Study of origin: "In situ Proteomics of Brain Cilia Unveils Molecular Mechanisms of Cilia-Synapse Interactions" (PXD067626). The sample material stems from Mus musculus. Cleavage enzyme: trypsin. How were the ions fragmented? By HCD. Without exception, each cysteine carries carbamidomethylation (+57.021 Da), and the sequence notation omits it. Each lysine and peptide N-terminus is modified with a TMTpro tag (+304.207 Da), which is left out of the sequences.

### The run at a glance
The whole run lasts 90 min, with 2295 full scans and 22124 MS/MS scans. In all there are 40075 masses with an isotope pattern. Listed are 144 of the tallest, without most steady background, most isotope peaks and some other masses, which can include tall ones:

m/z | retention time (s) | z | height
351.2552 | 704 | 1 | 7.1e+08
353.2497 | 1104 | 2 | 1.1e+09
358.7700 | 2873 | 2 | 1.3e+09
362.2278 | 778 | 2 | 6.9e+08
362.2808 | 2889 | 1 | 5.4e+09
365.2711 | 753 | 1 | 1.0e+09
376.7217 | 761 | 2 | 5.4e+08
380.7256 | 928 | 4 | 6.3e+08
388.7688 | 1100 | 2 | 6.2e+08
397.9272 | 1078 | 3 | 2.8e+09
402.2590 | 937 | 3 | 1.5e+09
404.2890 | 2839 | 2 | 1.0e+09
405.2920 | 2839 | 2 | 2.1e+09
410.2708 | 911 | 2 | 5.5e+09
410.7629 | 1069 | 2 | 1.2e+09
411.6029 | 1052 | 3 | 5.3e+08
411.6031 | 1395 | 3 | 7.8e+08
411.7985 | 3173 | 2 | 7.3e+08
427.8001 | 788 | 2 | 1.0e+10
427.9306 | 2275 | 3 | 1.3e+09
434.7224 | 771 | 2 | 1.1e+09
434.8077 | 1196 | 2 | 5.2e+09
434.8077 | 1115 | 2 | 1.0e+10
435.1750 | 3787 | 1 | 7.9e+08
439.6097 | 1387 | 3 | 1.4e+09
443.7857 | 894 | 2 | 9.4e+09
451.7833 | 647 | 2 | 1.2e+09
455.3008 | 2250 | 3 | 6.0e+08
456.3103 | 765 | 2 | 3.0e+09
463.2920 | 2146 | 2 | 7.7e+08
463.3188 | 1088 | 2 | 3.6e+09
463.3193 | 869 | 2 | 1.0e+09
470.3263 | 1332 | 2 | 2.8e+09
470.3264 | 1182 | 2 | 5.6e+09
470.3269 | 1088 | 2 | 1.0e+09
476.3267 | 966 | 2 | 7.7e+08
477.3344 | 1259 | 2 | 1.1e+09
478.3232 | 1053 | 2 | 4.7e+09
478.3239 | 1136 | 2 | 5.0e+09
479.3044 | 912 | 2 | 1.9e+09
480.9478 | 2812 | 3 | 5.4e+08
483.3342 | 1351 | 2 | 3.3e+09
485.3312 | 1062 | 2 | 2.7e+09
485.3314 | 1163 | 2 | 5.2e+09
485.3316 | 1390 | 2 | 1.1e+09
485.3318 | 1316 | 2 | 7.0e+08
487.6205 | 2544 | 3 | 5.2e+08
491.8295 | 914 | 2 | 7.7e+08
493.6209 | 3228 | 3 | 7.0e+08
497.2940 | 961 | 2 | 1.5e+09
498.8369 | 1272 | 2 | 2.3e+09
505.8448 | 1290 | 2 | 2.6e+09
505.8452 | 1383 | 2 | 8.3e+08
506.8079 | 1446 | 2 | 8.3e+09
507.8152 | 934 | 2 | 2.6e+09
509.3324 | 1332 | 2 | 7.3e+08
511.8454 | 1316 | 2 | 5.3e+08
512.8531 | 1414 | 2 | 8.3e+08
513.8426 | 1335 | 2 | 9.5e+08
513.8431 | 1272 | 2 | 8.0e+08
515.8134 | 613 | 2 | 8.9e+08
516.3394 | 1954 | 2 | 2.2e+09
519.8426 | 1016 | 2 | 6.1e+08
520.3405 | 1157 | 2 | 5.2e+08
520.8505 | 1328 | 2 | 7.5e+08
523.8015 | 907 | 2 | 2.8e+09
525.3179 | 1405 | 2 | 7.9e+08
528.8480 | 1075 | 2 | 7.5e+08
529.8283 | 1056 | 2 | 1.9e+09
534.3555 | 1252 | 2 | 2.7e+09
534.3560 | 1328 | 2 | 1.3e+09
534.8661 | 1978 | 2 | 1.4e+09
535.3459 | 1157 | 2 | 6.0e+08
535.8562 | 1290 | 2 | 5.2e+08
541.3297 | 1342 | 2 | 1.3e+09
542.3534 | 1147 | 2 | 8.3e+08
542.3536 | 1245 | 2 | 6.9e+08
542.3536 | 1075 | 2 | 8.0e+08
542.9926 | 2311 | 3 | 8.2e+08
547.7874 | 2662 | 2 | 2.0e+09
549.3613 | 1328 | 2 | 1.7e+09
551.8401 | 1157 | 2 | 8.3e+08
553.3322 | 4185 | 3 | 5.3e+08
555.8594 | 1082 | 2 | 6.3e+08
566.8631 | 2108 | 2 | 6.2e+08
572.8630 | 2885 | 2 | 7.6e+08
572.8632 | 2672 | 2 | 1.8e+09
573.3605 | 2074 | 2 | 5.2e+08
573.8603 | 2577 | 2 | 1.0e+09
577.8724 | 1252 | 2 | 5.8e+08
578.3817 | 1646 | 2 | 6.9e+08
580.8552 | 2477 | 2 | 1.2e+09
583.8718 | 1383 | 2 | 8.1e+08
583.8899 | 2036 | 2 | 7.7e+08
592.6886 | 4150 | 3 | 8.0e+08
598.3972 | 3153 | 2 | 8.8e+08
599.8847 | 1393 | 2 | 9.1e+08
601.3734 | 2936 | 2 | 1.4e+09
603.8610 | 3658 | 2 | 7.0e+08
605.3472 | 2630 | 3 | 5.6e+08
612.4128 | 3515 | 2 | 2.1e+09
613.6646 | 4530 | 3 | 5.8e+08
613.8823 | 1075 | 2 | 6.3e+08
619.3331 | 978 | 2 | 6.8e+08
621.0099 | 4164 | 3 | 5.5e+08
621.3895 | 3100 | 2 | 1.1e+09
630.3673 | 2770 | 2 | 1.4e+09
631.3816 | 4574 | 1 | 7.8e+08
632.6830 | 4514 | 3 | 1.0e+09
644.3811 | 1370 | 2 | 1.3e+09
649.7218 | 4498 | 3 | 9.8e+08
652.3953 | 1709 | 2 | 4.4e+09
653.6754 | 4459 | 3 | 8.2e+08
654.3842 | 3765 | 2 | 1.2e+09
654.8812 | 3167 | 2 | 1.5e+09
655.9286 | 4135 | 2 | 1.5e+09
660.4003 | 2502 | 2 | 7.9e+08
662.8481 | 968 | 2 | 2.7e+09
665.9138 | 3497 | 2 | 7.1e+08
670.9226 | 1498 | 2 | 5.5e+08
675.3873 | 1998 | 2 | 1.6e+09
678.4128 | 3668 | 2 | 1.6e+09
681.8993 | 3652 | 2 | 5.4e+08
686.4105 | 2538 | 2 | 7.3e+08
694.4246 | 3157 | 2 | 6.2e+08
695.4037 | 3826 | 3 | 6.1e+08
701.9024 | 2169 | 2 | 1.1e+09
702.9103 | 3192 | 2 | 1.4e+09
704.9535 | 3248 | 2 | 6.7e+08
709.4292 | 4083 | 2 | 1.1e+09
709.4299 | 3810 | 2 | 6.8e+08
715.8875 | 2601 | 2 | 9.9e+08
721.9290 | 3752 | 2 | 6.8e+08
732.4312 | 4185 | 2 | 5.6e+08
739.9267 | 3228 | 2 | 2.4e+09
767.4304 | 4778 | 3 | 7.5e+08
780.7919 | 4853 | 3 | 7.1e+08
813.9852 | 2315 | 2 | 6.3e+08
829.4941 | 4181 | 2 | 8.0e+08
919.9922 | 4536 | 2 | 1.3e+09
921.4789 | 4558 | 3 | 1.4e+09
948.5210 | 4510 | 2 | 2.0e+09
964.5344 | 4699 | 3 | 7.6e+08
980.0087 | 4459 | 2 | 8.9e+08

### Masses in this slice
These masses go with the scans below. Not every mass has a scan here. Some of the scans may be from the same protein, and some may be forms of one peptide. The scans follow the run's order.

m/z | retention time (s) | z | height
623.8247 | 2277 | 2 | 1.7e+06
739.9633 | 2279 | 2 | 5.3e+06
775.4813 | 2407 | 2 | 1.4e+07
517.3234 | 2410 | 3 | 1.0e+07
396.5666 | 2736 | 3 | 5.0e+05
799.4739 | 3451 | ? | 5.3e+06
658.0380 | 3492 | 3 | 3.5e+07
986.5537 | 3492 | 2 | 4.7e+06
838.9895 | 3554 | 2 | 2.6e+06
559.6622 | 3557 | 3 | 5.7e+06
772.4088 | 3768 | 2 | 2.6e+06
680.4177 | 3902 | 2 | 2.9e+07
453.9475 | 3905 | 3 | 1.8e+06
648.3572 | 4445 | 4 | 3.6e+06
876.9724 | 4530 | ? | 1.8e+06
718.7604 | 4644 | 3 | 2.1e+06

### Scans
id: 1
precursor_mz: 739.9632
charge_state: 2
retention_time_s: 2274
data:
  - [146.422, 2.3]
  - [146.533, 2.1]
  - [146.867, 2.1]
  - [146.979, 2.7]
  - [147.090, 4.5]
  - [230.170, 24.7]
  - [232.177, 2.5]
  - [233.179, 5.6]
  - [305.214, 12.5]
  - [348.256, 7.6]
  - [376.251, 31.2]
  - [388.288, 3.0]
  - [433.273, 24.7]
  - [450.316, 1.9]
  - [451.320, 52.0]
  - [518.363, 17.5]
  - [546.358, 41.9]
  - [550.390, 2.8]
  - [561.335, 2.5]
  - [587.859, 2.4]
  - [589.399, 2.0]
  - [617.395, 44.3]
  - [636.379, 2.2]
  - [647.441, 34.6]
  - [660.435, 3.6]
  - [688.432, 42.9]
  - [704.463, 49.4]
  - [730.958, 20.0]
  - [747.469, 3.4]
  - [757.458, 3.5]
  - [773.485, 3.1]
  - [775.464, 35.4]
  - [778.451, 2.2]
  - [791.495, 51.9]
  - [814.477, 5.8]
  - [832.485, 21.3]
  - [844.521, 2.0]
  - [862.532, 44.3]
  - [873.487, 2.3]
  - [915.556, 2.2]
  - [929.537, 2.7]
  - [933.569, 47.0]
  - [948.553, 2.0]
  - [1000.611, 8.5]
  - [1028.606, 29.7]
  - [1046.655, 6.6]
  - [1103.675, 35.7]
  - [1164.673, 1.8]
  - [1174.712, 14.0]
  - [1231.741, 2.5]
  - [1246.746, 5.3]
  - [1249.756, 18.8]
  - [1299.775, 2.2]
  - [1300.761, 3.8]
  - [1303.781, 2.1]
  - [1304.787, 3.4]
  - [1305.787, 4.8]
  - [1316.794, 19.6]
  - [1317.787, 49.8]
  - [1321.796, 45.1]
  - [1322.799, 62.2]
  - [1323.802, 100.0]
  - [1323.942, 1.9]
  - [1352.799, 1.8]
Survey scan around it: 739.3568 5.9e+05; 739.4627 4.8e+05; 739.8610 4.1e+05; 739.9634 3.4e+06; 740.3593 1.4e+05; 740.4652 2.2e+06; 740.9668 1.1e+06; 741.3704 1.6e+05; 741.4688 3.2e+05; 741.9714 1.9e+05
Top candidate: AGIAASGPVK [very high]
Protein: Microtubule-associated protein 1B (Map1b, P14873)
Matched peaks:
305.214,intact tag
348.256,a1
376.251,b1
433.273,b2
451.320,y1
518.363,a3
546.358,b3
550.390,y2
589.399,a4
617.395,b4
647.441,y3
660.435,a5
688.432,b5
704.463,y4
730.958,precursor-H2O++
747.469,a6
757.458,b6-H2O
773.485,y5-H2O
775.464,b6
791.495,y5
814.477,b7-H2O
832.485,b7
844.521,y6-H2O
862.532,y6
915.556,y7-H2O
929.537,b8
933.569,y7
1000.611,a9
1028.606,b9
1046.655,y8
1103.675,y9

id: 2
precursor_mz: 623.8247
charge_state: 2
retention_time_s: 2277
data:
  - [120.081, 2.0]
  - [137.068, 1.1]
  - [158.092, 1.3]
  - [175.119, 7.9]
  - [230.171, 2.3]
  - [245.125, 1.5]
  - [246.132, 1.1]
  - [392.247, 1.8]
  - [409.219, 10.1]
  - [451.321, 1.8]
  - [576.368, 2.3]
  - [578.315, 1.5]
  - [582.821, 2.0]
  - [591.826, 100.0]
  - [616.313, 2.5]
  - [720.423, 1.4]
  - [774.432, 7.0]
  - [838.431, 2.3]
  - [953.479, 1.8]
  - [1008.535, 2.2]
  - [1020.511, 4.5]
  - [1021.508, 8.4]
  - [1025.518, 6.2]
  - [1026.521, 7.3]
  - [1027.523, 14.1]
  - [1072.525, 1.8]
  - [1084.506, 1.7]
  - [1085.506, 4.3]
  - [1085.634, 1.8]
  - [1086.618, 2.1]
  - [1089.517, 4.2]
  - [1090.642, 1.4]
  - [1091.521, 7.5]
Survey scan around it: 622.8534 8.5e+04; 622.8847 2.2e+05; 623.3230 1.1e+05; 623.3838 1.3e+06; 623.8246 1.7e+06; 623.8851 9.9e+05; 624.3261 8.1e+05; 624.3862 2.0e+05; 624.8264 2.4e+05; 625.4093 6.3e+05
Top candidate: SLAM[+15.9949]DFSR [low]
Protein: Microtubule-associated protein 1B (Map1b, P14873), if the peptide is right
Matched peaks:
120.081,imm F
158.092,y1-NH3
175.119,y1
245.125,y2-NH3
392.247,b1
409.219,y3
576.368,b3
591.826,precursor-CH4SO++
774.432,b5-CH4SO
838.431,b5
1008.535,b7-CH4SO
1072.525,b7

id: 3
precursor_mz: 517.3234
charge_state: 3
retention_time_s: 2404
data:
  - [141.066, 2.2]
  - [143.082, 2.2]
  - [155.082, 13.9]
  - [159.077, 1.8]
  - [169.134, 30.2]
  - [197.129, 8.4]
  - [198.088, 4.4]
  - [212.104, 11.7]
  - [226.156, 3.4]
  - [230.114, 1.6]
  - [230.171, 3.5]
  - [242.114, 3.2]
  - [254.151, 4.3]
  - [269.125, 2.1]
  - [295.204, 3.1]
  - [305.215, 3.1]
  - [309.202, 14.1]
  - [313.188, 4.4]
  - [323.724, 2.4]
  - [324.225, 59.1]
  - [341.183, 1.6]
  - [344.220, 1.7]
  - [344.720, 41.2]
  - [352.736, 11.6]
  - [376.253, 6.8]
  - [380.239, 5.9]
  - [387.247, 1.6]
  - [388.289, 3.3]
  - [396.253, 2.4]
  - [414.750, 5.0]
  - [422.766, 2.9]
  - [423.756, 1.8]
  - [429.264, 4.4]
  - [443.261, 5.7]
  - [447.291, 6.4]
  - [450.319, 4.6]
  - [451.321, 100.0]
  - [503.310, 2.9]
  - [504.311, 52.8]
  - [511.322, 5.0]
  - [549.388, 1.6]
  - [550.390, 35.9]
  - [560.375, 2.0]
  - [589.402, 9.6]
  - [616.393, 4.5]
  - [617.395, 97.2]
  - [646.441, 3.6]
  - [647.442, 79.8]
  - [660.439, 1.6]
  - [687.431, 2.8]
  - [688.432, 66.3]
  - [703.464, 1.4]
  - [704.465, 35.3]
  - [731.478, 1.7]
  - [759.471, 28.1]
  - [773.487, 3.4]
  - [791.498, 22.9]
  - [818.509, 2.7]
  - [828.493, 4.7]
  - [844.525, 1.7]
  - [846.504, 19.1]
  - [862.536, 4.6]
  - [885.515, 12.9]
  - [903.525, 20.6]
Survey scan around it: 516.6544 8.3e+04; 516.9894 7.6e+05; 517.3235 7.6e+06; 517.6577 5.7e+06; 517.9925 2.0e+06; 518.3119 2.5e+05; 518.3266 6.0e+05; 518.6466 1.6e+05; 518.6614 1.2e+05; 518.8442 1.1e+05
Against scan 1, the neutral mass is about 71.04 Da heavier. Shared peaks include that scan's b1, y1, y2, y3, y4, y5 and y6. Shifted by that mass: scan 1's b2 to 504.311 (b3 here), b3 to 617.395 (b4 here), b4 to 688.432 (b5 here), b5 to 759.471 (b6 here), b6 to 846.504 (b7 here).
Top candidate: AAGIAASGPVK [very high]
Protein: Microtubule-associated protein 1B (Map1b, P14873)
Matched peaks:
141.066,int. AS-H2O
143.082,int. AA
155.082,int. GP
159.077,int. AS
169.134,int. PV-CO
197.129,int. PV
212.104,int. AAS-H2O
230.114,int. AAS
242.114,int. SGP
254.151,int. GPV
305.215,intact tag
313.188,int. AGIA
324.225,y3++
341.183,int. SGPV
344.220,y4-NH3++
352.736,y4++
376.253,b1
387.247,y5-H2O++
396.253,y5++
422.766,y6-H2O++
447.291,b2
451.321,y1
504.311,b3
511.322,precursor-H2O+++
550.390,y2
589.402,a4
617.395,b4
647.442,y3
660.439,a5
688.432,b5
704.465,y4
731.478,a6
759.471,b6
773.487,y5-H2O
791.498,y5
818.509,a7
828.493,b7-H2O
844.525,y6-H2O
846.504,b7
862.536,y6
885.515,b8-H2O
903.525,b8

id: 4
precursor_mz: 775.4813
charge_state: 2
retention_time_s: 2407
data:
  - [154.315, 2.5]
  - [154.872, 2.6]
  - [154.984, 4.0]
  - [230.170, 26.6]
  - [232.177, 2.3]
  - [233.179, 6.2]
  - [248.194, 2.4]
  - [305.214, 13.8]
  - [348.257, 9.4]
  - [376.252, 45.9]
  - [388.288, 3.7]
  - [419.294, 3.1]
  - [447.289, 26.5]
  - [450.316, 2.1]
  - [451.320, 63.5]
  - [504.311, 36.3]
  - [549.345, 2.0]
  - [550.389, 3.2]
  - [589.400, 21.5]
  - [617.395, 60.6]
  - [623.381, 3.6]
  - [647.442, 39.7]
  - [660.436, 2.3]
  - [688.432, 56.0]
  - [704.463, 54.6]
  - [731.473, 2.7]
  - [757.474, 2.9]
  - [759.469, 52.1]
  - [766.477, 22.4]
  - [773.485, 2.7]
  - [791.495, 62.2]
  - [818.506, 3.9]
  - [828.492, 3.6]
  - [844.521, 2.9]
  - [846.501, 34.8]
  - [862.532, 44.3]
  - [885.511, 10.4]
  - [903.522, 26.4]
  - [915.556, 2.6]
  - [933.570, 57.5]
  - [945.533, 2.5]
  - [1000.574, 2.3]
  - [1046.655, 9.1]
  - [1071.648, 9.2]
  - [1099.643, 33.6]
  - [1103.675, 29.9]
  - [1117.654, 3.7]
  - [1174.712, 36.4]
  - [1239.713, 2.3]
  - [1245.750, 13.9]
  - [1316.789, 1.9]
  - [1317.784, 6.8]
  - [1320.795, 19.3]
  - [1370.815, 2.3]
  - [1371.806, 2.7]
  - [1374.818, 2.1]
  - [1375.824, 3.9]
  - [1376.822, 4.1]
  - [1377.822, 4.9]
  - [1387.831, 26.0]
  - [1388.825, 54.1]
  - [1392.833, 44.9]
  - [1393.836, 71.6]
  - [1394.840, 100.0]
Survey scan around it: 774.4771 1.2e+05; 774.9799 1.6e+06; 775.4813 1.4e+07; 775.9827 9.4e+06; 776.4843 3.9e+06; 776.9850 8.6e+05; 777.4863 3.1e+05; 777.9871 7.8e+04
Same neutral mass as scan 3, at another charge and at about the same time. The peaks in common include that scan's b7, b8, y1, y2, y3, y4, y5 and y6.
Top candidate: AAGIAASGPVK [very high]
Protein: Microtubule-associated protein 1B (Map1b, P14873)
Matched peaks:
305.214,intact tag
348.257,a1
376.252,b1
419.294,a2
447.289,b2
451.320,y1
504.311,b3
550.389,y2
589.400,a4
617.395,b4
647.442,y3
660.436,a5
688.432,b5
704.463,y4
731.473,a6
759.469,b6
766.477,precursor-H2O++
773.485,y5-H2O
791.495,y5
818.506,a7
828.492,b7-H2O
844.521,y6-H2O
846.501,b7
862.532,y6
885.511,b8-H2O
903.522,b8
915.556,y7-H2O
933.570,y7
1000.574,b9
1046.655,y8
1071.648,a10
1099.643,b10
1103.675,y9
1174.712,y10

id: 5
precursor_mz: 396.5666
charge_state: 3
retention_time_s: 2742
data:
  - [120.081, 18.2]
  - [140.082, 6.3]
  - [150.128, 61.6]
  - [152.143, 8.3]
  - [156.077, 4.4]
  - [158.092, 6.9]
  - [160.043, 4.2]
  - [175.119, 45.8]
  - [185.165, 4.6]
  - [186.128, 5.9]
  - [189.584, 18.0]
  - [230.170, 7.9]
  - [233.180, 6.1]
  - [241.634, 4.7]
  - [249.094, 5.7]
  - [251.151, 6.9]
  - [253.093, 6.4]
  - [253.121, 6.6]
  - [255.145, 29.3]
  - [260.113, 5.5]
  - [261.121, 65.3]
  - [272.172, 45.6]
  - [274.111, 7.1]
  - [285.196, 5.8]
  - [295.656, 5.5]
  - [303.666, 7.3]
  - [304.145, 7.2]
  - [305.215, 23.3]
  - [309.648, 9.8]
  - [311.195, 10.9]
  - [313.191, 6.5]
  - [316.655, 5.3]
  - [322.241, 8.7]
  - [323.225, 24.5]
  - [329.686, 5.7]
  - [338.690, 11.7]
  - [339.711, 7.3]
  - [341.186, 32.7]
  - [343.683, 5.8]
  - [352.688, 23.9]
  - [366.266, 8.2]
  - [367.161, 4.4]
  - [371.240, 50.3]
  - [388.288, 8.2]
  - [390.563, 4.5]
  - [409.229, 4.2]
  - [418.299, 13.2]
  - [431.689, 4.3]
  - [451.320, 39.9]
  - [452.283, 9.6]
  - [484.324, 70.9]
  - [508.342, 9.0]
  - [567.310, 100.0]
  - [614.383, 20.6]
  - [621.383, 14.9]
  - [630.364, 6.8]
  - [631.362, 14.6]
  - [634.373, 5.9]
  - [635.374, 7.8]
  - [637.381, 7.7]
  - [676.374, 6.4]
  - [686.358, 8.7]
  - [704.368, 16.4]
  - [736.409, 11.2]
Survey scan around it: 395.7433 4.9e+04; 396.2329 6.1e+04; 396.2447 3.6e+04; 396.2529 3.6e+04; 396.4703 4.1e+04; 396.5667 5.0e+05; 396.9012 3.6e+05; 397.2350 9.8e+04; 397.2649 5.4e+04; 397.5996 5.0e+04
Top candidate: FN[+0.9840]HLVPR [very high]
Protein: Protein farnesyltransferase subunit beta (Fntb, Q8K2I1)
Matched peaks:
120.081,imm F
158.092,y1-NH3
175.119,y1
251.151,int. HL
253.093,int. N[+0.9840]H
255.145,y2-NH3
272.172,y2
305.215,intact tag
311.195,y5++
343.683,b3-H2O++
352.688,b3++
371.240,y3
390.563,precursor-H2O+++
409.229,b4++
452.283,b1
484.324,y4
567.310,b2
621.383,y5
676.374,a3
686.358,b3-H2O
704.368,b3
736.409,y6

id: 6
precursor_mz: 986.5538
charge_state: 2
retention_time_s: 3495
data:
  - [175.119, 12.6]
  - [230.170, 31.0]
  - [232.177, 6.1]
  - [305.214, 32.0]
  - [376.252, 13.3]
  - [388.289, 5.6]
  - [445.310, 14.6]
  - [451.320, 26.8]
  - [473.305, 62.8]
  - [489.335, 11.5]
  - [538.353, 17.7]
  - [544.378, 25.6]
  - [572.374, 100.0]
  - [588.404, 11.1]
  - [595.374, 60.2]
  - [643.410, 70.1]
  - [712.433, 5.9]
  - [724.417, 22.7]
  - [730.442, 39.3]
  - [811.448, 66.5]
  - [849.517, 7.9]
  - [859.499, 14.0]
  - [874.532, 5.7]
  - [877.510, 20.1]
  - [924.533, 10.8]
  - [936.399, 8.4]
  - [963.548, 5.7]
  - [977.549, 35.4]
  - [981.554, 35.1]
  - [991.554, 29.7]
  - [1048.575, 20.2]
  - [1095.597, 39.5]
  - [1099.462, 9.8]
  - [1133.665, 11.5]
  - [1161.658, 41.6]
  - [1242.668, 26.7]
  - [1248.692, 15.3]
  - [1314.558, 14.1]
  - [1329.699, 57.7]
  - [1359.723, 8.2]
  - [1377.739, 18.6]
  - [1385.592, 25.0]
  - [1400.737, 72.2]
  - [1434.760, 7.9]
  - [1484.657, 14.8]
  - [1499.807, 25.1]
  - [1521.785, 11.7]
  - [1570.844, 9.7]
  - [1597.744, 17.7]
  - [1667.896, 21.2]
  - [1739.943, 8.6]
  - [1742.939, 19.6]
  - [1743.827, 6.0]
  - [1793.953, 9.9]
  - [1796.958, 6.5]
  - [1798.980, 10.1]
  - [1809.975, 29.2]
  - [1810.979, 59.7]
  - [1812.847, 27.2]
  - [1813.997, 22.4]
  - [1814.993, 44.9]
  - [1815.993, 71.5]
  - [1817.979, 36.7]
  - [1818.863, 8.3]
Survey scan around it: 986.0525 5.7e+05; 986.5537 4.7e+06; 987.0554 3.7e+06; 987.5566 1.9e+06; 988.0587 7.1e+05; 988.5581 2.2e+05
Top candidate: PAVASFNGLSEGSK [very high]
Protein: Microtubule-associated protein 1B (Map1b, P14873)
Matched peaks:
305.214,intact tag
445.310,a2
451.320,y1
473.305,b2
538.353,y2
544.378,a3
572.374,b3
595.374,y3
643.410,b4
712.433,b5-H2O
724.417,y4
730.442,b5
811.448,y5
849.517,a6
859.499,b6-H2O
877.510,b6
924.533,y6
963.548,y7-H2O
977.549,precursor-H2O++
981.554,y7
991.554,b7
1048.575,b8
1095.597,y8
1133.665,a9
1161.658,b9
1242.668,y9
1248.692,b10
1329.699,y10
1359.723,b11-H2O
1377.739,b11
1400.737,y11
1434.760,b12
1499.807,y12
1521.785,b13
1570.844,y13

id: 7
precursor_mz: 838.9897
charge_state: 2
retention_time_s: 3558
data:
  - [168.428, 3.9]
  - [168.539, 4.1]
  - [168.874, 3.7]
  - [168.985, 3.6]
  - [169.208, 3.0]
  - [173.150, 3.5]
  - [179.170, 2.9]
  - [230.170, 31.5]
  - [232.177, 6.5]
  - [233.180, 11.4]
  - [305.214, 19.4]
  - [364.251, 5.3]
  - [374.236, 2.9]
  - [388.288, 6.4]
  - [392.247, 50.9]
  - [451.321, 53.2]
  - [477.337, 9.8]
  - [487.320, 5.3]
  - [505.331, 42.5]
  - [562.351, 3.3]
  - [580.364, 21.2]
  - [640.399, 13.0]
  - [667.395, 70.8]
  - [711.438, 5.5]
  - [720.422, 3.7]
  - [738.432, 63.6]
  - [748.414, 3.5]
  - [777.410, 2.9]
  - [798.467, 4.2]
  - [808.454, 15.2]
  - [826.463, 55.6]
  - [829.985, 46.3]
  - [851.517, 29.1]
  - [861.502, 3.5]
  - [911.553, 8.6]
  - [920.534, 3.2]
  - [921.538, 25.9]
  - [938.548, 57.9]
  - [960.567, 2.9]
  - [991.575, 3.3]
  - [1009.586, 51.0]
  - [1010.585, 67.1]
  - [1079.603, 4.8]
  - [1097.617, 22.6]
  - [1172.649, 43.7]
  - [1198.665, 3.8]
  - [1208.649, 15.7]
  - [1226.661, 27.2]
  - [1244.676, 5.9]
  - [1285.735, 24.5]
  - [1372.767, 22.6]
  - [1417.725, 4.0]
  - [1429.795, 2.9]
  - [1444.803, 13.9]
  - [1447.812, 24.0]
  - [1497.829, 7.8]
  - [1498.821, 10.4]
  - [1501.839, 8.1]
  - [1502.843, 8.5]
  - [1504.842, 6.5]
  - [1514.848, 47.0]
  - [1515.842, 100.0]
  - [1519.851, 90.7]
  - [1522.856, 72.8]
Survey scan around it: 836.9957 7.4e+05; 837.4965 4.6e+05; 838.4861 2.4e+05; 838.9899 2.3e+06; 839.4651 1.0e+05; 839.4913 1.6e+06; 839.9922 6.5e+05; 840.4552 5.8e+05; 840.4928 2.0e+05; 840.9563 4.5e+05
Top candidate: SLYASLASEK [very high]
Protein: Microtubule-associated protein 1B (Map1b, P14873)
Matched peaks:
305.214,intact tag
364.251,a1
392.247,b1
451.321,y1
477.337,a2
487.320,b2-H2O
505.331,b2
562.351,y2-H2O
580.364,y2
640.399,a3
667.395,y3
720.422,y4-H2O
738.432,y4
798.467,a5
808.454,b5-H2O
826.463,b5
829.985,precursor-H2O++
851.517,y5
920.534,y6-H2O
921.538,b6-H2O
938.548,y6
991.575,y7-H2O
1009.586,y7
1010.585,b7
1079.603,b8-H2O
1097.617,b8
1172.649,y8
1198.665,a9
1208.649,b9-H2O
1226.661,b9
1285.735,y9

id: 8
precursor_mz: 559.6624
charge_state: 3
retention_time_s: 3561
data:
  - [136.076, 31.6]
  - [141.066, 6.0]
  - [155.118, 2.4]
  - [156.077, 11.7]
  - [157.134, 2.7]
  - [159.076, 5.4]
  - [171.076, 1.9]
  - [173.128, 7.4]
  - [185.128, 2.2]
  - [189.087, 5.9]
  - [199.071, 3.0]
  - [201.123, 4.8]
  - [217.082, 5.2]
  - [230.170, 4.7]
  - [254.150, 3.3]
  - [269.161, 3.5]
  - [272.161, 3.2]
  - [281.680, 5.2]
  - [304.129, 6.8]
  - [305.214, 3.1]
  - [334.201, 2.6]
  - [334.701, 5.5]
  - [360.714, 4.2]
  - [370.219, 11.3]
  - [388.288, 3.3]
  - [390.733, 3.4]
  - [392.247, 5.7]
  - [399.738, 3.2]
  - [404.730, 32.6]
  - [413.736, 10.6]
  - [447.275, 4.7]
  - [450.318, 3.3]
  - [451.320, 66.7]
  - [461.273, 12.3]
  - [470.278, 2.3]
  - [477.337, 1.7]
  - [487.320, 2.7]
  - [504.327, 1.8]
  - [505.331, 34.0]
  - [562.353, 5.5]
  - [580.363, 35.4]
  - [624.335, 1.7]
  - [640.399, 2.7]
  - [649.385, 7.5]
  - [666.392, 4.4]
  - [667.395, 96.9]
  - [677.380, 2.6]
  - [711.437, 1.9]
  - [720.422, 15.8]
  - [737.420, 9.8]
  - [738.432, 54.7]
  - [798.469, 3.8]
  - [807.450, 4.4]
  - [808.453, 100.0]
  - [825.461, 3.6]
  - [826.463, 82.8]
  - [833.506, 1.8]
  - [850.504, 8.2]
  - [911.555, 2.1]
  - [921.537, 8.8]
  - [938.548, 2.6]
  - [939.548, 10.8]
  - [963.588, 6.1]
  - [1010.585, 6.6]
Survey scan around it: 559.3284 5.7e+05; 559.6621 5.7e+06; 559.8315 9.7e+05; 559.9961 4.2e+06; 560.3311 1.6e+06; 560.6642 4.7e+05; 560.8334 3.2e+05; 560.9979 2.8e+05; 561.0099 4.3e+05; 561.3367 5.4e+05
The same neutral mass as scan 7, in a different charge state and at about the same time. Shared peaks include that scan's b2, b5, b7, y1, y2, y3, y4 and y6.
Top candidate: SLYASLASEK [very high]
Protein: Microtubule-associated protein 1B (Map1b, P14873)
Matched peaks:
136.076,imm Y
141.066,int. AS-H2O
157.134,int. LA-CO
159.076,int. AS
173.128,int. SL-CO
185.128,int. LA
189.087,int. SE-CO
199.071,int. SE-H2O
201.123,int. SL
217.082,int. SE
254.150,int. ASL-H2O
272.161,int. ASL
281.680,y2-H2O++
305.214,intact tag
334.201,y3++
360.714,y4-H2O++
392.247,b1
451.320,y1
477.337,a2
487.320,b2-H2O
505.331,b2
562.353,y2-H2O
580.363,y2
640.399,a3
649.385,y3-H2O
667.395,y3
720.422,y4-H2O
738.432,y4
798.469,a5
808.453,b5-H2O
826.463,b5
833.506,y5-H2O
911.555,a6
921.537,b6-H2O
938.548,y6
939.548,b6
1010.585,b7

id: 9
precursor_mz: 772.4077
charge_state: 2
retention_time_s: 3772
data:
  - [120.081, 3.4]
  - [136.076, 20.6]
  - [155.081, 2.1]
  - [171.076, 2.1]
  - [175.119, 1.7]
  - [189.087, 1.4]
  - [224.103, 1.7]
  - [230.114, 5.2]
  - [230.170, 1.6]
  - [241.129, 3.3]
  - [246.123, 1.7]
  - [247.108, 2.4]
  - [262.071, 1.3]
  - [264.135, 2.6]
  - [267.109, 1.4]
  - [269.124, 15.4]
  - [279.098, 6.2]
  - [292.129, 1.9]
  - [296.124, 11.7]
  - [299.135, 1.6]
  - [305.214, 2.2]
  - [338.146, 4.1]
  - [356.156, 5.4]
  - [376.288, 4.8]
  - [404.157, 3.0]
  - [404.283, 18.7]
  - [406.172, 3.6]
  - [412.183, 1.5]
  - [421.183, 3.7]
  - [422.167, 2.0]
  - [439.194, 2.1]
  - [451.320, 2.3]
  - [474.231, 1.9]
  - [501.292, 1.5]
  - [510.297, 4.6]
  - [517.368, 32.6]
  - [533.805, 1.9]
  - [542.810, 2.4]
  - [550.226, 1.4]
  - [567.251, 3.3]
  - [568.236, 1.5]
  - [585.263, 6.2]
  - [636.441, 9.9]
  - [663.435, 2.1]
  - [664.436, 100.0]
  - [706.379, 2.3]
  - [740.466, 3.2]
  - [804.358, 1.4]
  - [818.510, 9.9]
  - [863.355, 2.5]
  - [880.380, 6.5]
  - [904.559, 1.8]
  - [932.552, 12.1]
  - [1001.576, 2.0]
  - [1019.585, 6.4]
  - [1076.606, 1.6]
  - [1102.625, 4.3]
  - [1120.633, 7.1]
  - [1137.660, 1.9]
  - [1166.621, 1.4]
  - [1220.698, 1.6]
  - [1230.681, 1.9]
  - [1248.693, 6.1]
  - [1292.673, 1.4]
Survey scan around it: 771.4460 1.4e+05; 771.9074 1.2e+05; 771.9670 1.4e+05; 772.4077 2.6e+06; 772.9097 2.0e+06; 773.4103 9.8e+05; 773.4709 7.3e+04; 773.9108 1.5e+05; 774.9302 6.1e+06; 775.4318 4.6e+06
Top candidate: VLFPGNSTQYN [very high]
Protein: Microtubule-associated protein 1B (Map1b, P14873)
Matched peaks:
120.081,imm F
136.076,imm Y
155.081,int. PG
171.076,int. ST-H2O
189.087,int. ST
230.114,int. TQ
264.135,int. QY-CO
269.124,int. PGN
279.098,y2-NH3
292.129,int. QY
296.124,y2
305.214,intact tag
356.156,int. PGNS
376.288,a1
404.283,b1
406.172,y3-H2O
517.368,b2
585.263,int. PGNSTQ
636.441,a3
664.436,b3
818.510,b5
863.355,y8-NH3
880.380,y8
904.559,a6
932.552,b6
1001.576,b7-H2O
1019.585,b7
1102.625,b8-H2O
1120.633,b8
1220.698,a9
1230.681,b9-H2O
1248.693,b9

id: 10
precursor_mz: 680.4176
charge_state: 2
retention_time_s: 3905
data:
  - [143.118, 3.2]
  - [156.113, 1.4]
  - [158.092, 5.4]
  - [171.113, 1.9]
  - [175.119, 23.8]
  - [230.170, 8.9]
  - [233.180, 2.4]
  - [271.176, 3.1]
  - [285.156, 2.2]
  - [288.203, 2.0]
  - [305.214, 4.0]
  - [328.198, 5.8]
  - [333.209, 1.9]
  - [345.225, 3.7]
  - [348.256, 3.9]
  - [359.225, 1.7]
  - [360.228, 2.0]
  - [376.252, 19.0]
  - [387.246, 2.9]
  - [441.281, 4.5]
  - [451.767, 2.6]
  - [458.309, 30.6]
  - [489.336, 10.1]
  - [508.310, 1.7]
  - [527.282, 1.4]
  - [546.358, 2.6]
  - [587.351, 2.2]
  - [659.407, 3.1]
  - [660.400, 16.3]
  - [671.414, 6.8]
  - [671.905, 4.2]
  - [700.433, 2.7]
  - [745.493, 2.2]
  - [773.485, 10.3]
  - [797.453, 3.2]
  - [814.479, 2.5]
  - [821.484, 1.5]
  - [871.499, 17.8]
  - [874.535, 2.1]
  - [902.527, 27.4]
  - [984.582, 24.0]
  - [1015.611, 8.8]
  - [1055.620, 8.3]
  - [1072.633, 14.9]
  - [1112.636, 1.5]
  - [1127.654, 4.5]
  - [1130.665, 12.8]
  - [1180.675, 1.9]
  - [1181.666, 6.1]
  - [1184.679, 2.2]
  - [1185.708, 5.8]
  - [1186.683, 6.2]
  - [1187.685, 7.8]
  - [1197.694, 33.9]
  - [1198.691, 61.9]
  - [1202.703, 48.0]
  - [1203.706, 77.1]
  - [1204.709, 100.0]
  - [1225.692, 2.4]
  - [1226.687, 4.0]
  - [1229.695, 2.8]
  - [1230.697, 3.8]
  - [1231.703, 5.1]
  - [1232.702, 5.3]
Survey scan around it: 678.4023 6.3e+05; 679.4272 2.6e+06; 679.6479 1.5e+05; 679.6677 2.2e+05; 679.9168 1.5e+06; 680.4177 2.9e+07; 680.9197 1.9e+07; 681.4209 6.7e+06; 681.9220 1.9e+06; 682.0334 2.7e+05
Top candidate: AIGNIELGIR [very high]
Protein: Microtubule-associated protein 1B (Map1b, P14873)
Matched peaks:
158.092,y1-NH3
175.119,y1
271.176,y2-NH3
285.156,int. IGN
288.203,y2
305.214,intact tag
328.198,y3-NH3
345.225,y3
348.256,a1
376.252,b1
441.281,y4-NH3
458.309,y4
489.336,b2
546.358,b3
587.351,y5
660.400,b4
671.414,precursor-H2O++
671.905,precursor-NH3++
700.433,y6
745.493,a5
773.485,b5
797.453,y7-NH3
814.479,y7
871.499,y8
874.535,a6
902.527,b6
984.582,y9
1015.611,b7
1072.633,b8
1185.708,b9

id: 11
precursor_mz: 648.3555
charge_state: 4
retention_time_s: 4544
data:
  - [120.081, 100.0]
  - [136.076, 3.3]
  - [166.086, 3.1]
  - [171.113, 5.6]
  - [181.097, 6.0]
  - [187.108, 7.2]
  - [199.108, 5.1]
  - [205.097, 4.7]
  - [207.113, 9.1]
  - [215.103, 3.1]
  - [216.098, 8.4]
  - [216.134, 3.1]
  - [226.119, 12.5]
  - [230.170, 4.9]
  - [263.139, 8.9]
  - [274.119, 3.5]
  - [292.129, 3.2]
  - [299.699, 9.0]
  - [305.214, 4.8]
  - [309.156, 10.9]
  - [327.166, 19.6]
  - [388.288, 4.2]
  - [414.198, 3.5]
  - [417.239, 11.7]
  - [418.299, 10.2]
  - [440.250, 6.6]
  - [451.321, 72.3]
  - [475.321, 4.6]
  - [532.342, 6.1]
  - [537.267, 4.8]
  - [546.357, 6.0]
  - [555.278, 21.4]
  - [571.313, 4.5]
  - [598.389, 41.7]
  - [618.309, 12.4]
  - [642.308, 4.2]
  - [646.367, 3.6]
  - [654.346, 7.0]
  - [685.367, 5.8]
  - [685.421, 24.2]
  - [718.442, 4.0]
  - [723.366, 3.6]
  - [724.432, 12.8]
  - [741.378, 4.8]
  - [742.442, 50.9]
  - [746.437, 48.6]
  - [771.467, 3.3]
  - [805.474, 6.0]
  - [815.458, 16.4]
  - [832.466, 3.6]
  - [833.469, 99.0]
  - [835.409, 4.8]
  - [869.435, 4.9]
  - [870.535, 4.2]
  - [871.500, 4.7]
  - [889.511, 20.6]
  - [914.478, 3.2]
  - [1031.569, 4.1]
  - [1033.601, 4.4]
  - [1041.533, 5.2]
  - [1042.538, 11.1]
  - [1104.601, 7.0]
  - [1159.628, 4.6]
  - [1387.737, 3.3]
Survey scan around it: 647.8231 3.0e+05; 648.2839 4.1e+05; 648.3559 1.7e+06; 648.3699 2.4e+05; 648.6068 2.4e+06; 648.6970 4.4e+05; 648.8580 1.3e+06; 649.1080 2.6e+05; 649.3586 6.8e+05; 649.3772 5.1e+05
Top candidate: LGGDVSPTQIDVSQFGSFK [very high]
Protein: Microtubule-associated protein 1B (Map1b, P14873)
Matched peaks:
120.081,imm F
171.113,int. PT-CO
181.097,int. PT-H2O
187.108,int. VS
199.108,int. PT
205.097,int. FG
215.103,int. DV
216.098,int. SQ
274.119,int. FGS-H2O
292.129,int. FGS
299.699,y2++
305.214,intact tag
309.156,int. PTQ-H2O
327.166,int. PTQ
414.198,int. SPTQ
418.299,b1
440.250,int. PTQI
451.321,y1
475.321,b2
532.342,b3
555.278,int. PTQID
598.389,y2
654.346,int. PTQIDV
685.421,y3
718.442,a5
724.432,y4-H2O
742.442,y4
746.437,b5
805.474,a6
815.458,b6-H2O
833.469,b6
871.500,y5-H2O
889.511,y5
914.478,y14-NH3++
1031.569,b8
1104.601,y7
1159.628,b9
1387.737,b11

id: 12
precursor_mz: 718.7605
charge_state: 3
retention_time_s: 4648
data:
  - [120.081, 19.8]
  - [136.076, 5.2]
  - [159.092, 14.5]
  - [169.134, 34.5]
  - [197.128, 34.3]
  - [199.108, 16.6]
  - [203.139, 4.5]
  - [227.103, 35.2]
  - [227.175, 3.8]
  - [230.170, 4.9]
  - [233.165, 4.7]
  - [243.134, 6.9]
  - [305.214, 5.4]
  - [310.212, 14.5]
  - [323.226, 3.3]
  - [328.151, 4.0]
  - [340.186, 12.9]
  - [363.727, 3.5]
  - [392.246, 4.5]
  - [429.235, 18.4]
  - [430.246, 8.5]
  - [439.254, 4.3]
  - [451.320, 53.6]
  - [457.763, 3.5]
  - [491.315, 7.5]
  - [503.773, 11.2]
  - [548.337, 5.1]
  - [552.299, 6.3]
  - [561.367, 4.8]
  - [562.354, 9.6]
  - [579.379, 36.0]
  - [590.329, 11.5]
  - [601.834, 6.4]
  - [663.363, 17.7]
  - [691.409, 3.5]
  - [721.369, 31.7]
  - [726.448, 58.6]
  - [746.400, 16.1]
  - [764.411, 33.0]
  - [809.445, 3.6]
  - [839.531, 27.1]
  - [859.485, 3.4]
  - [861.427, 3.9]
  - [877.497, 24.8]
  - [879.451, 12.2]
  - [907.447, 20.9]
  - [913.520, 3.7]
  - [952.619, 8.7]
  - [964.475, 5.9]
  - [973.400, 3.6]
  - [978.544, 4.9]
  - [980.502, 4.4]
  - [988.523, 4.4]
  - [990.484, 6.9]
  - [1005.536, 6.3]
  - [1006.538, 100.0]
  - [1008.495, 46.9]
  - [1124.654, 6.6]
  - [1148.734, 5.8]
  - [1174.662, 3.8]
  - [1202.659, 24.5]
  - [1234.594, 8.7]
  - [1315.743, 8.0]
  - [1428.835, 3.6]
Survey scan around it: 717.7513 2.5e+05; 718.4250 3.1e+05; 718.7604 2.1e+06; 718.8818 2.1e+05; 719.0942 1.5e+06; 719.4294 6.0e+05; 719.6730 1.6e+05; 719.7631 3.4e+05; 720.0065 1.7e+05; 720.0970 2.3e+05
Top candidate: SVGN[+0.9840]TIEPVILFQK [very high]
Protein: Microtubule-associated protein 1B (Map1b, P14873)
Matched peaks:
120.081,imm F
169.134,int. PV-CO
197.128,int. PV
199.108,int. EP-CO
227.103,int. EP
227.175,int. IL
243.134,int. IE
305.214,intact tag
310.212,int. PVI
340.186,int. IEP
363.727,y3++
392.246,b1
439.254,int. IEPV
451.320,y1
491.315,b2
548.337,b3
561.367,y2-H2O
562.354,y2-NH3
579.379,y2
663.363,b4
726.448,y3
746.400,b5-H2O
764.411,b5
839.531,y4
859.485,b6-H2O
877.497,b6
952.619,y5
978.544,a7
988.523,b7-H2O
1006.538,b7
1148.734,y7
1174.662,a9
1202.659,b9
1315.743,b10
1428.835,b11

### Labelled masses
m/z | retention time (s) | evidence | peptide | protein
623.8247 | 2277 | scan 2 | SLAM[+15.9949]DFSR (uncertain) | Map1b, if the peptide is right
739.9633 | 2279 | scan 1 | AGIAASGPVK | Map1b
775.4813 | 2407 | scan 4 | AAGIAASGPVK | Map1b
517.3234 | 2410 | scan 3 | AAGIAASGPVK | Map1b
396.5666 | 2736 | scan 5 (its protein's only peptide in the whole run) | FN[+0.9840]HLVPR | Fntb (rests on one peptide)
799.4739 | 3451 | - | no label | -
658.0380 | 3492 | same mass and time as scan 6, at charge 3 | PAVASFNGLSEGSK | Map1b
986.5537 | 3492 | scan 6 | PAVASFNGLSEGSK | Map1b
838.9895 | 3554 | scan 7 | SLYASLASEK | Map1b
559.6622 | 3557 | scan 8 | SLYASLASEK | Map1b
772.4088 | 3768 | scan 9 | VLFPGNSTQYN | Map1b
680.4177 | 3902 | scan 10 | AIGNIELGIR | Map1b
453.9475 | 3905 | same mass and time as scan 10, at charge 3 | AIGNIELGIR | Map1b
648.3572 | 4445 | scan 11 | LGGDVSPTQIDVSQFGSFK | Map1b
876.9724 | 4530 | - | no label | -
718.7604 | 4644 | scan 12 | SVGN[+0.9840]TIEPVILFQK | Map1b

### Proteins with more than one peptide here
- Scans 1, 3, 4, 6, 7, 8, 9, 10, 11 and 12: 8 peptides of Microtubule-associated protein 1B (Map1b, P14873). These scans cover residues 55-64, 401-414, 487-497, 808-818, 1174-1187, 1492-1510 and 1756-1765 of its 2464 residues. Scan 2 may belong here too.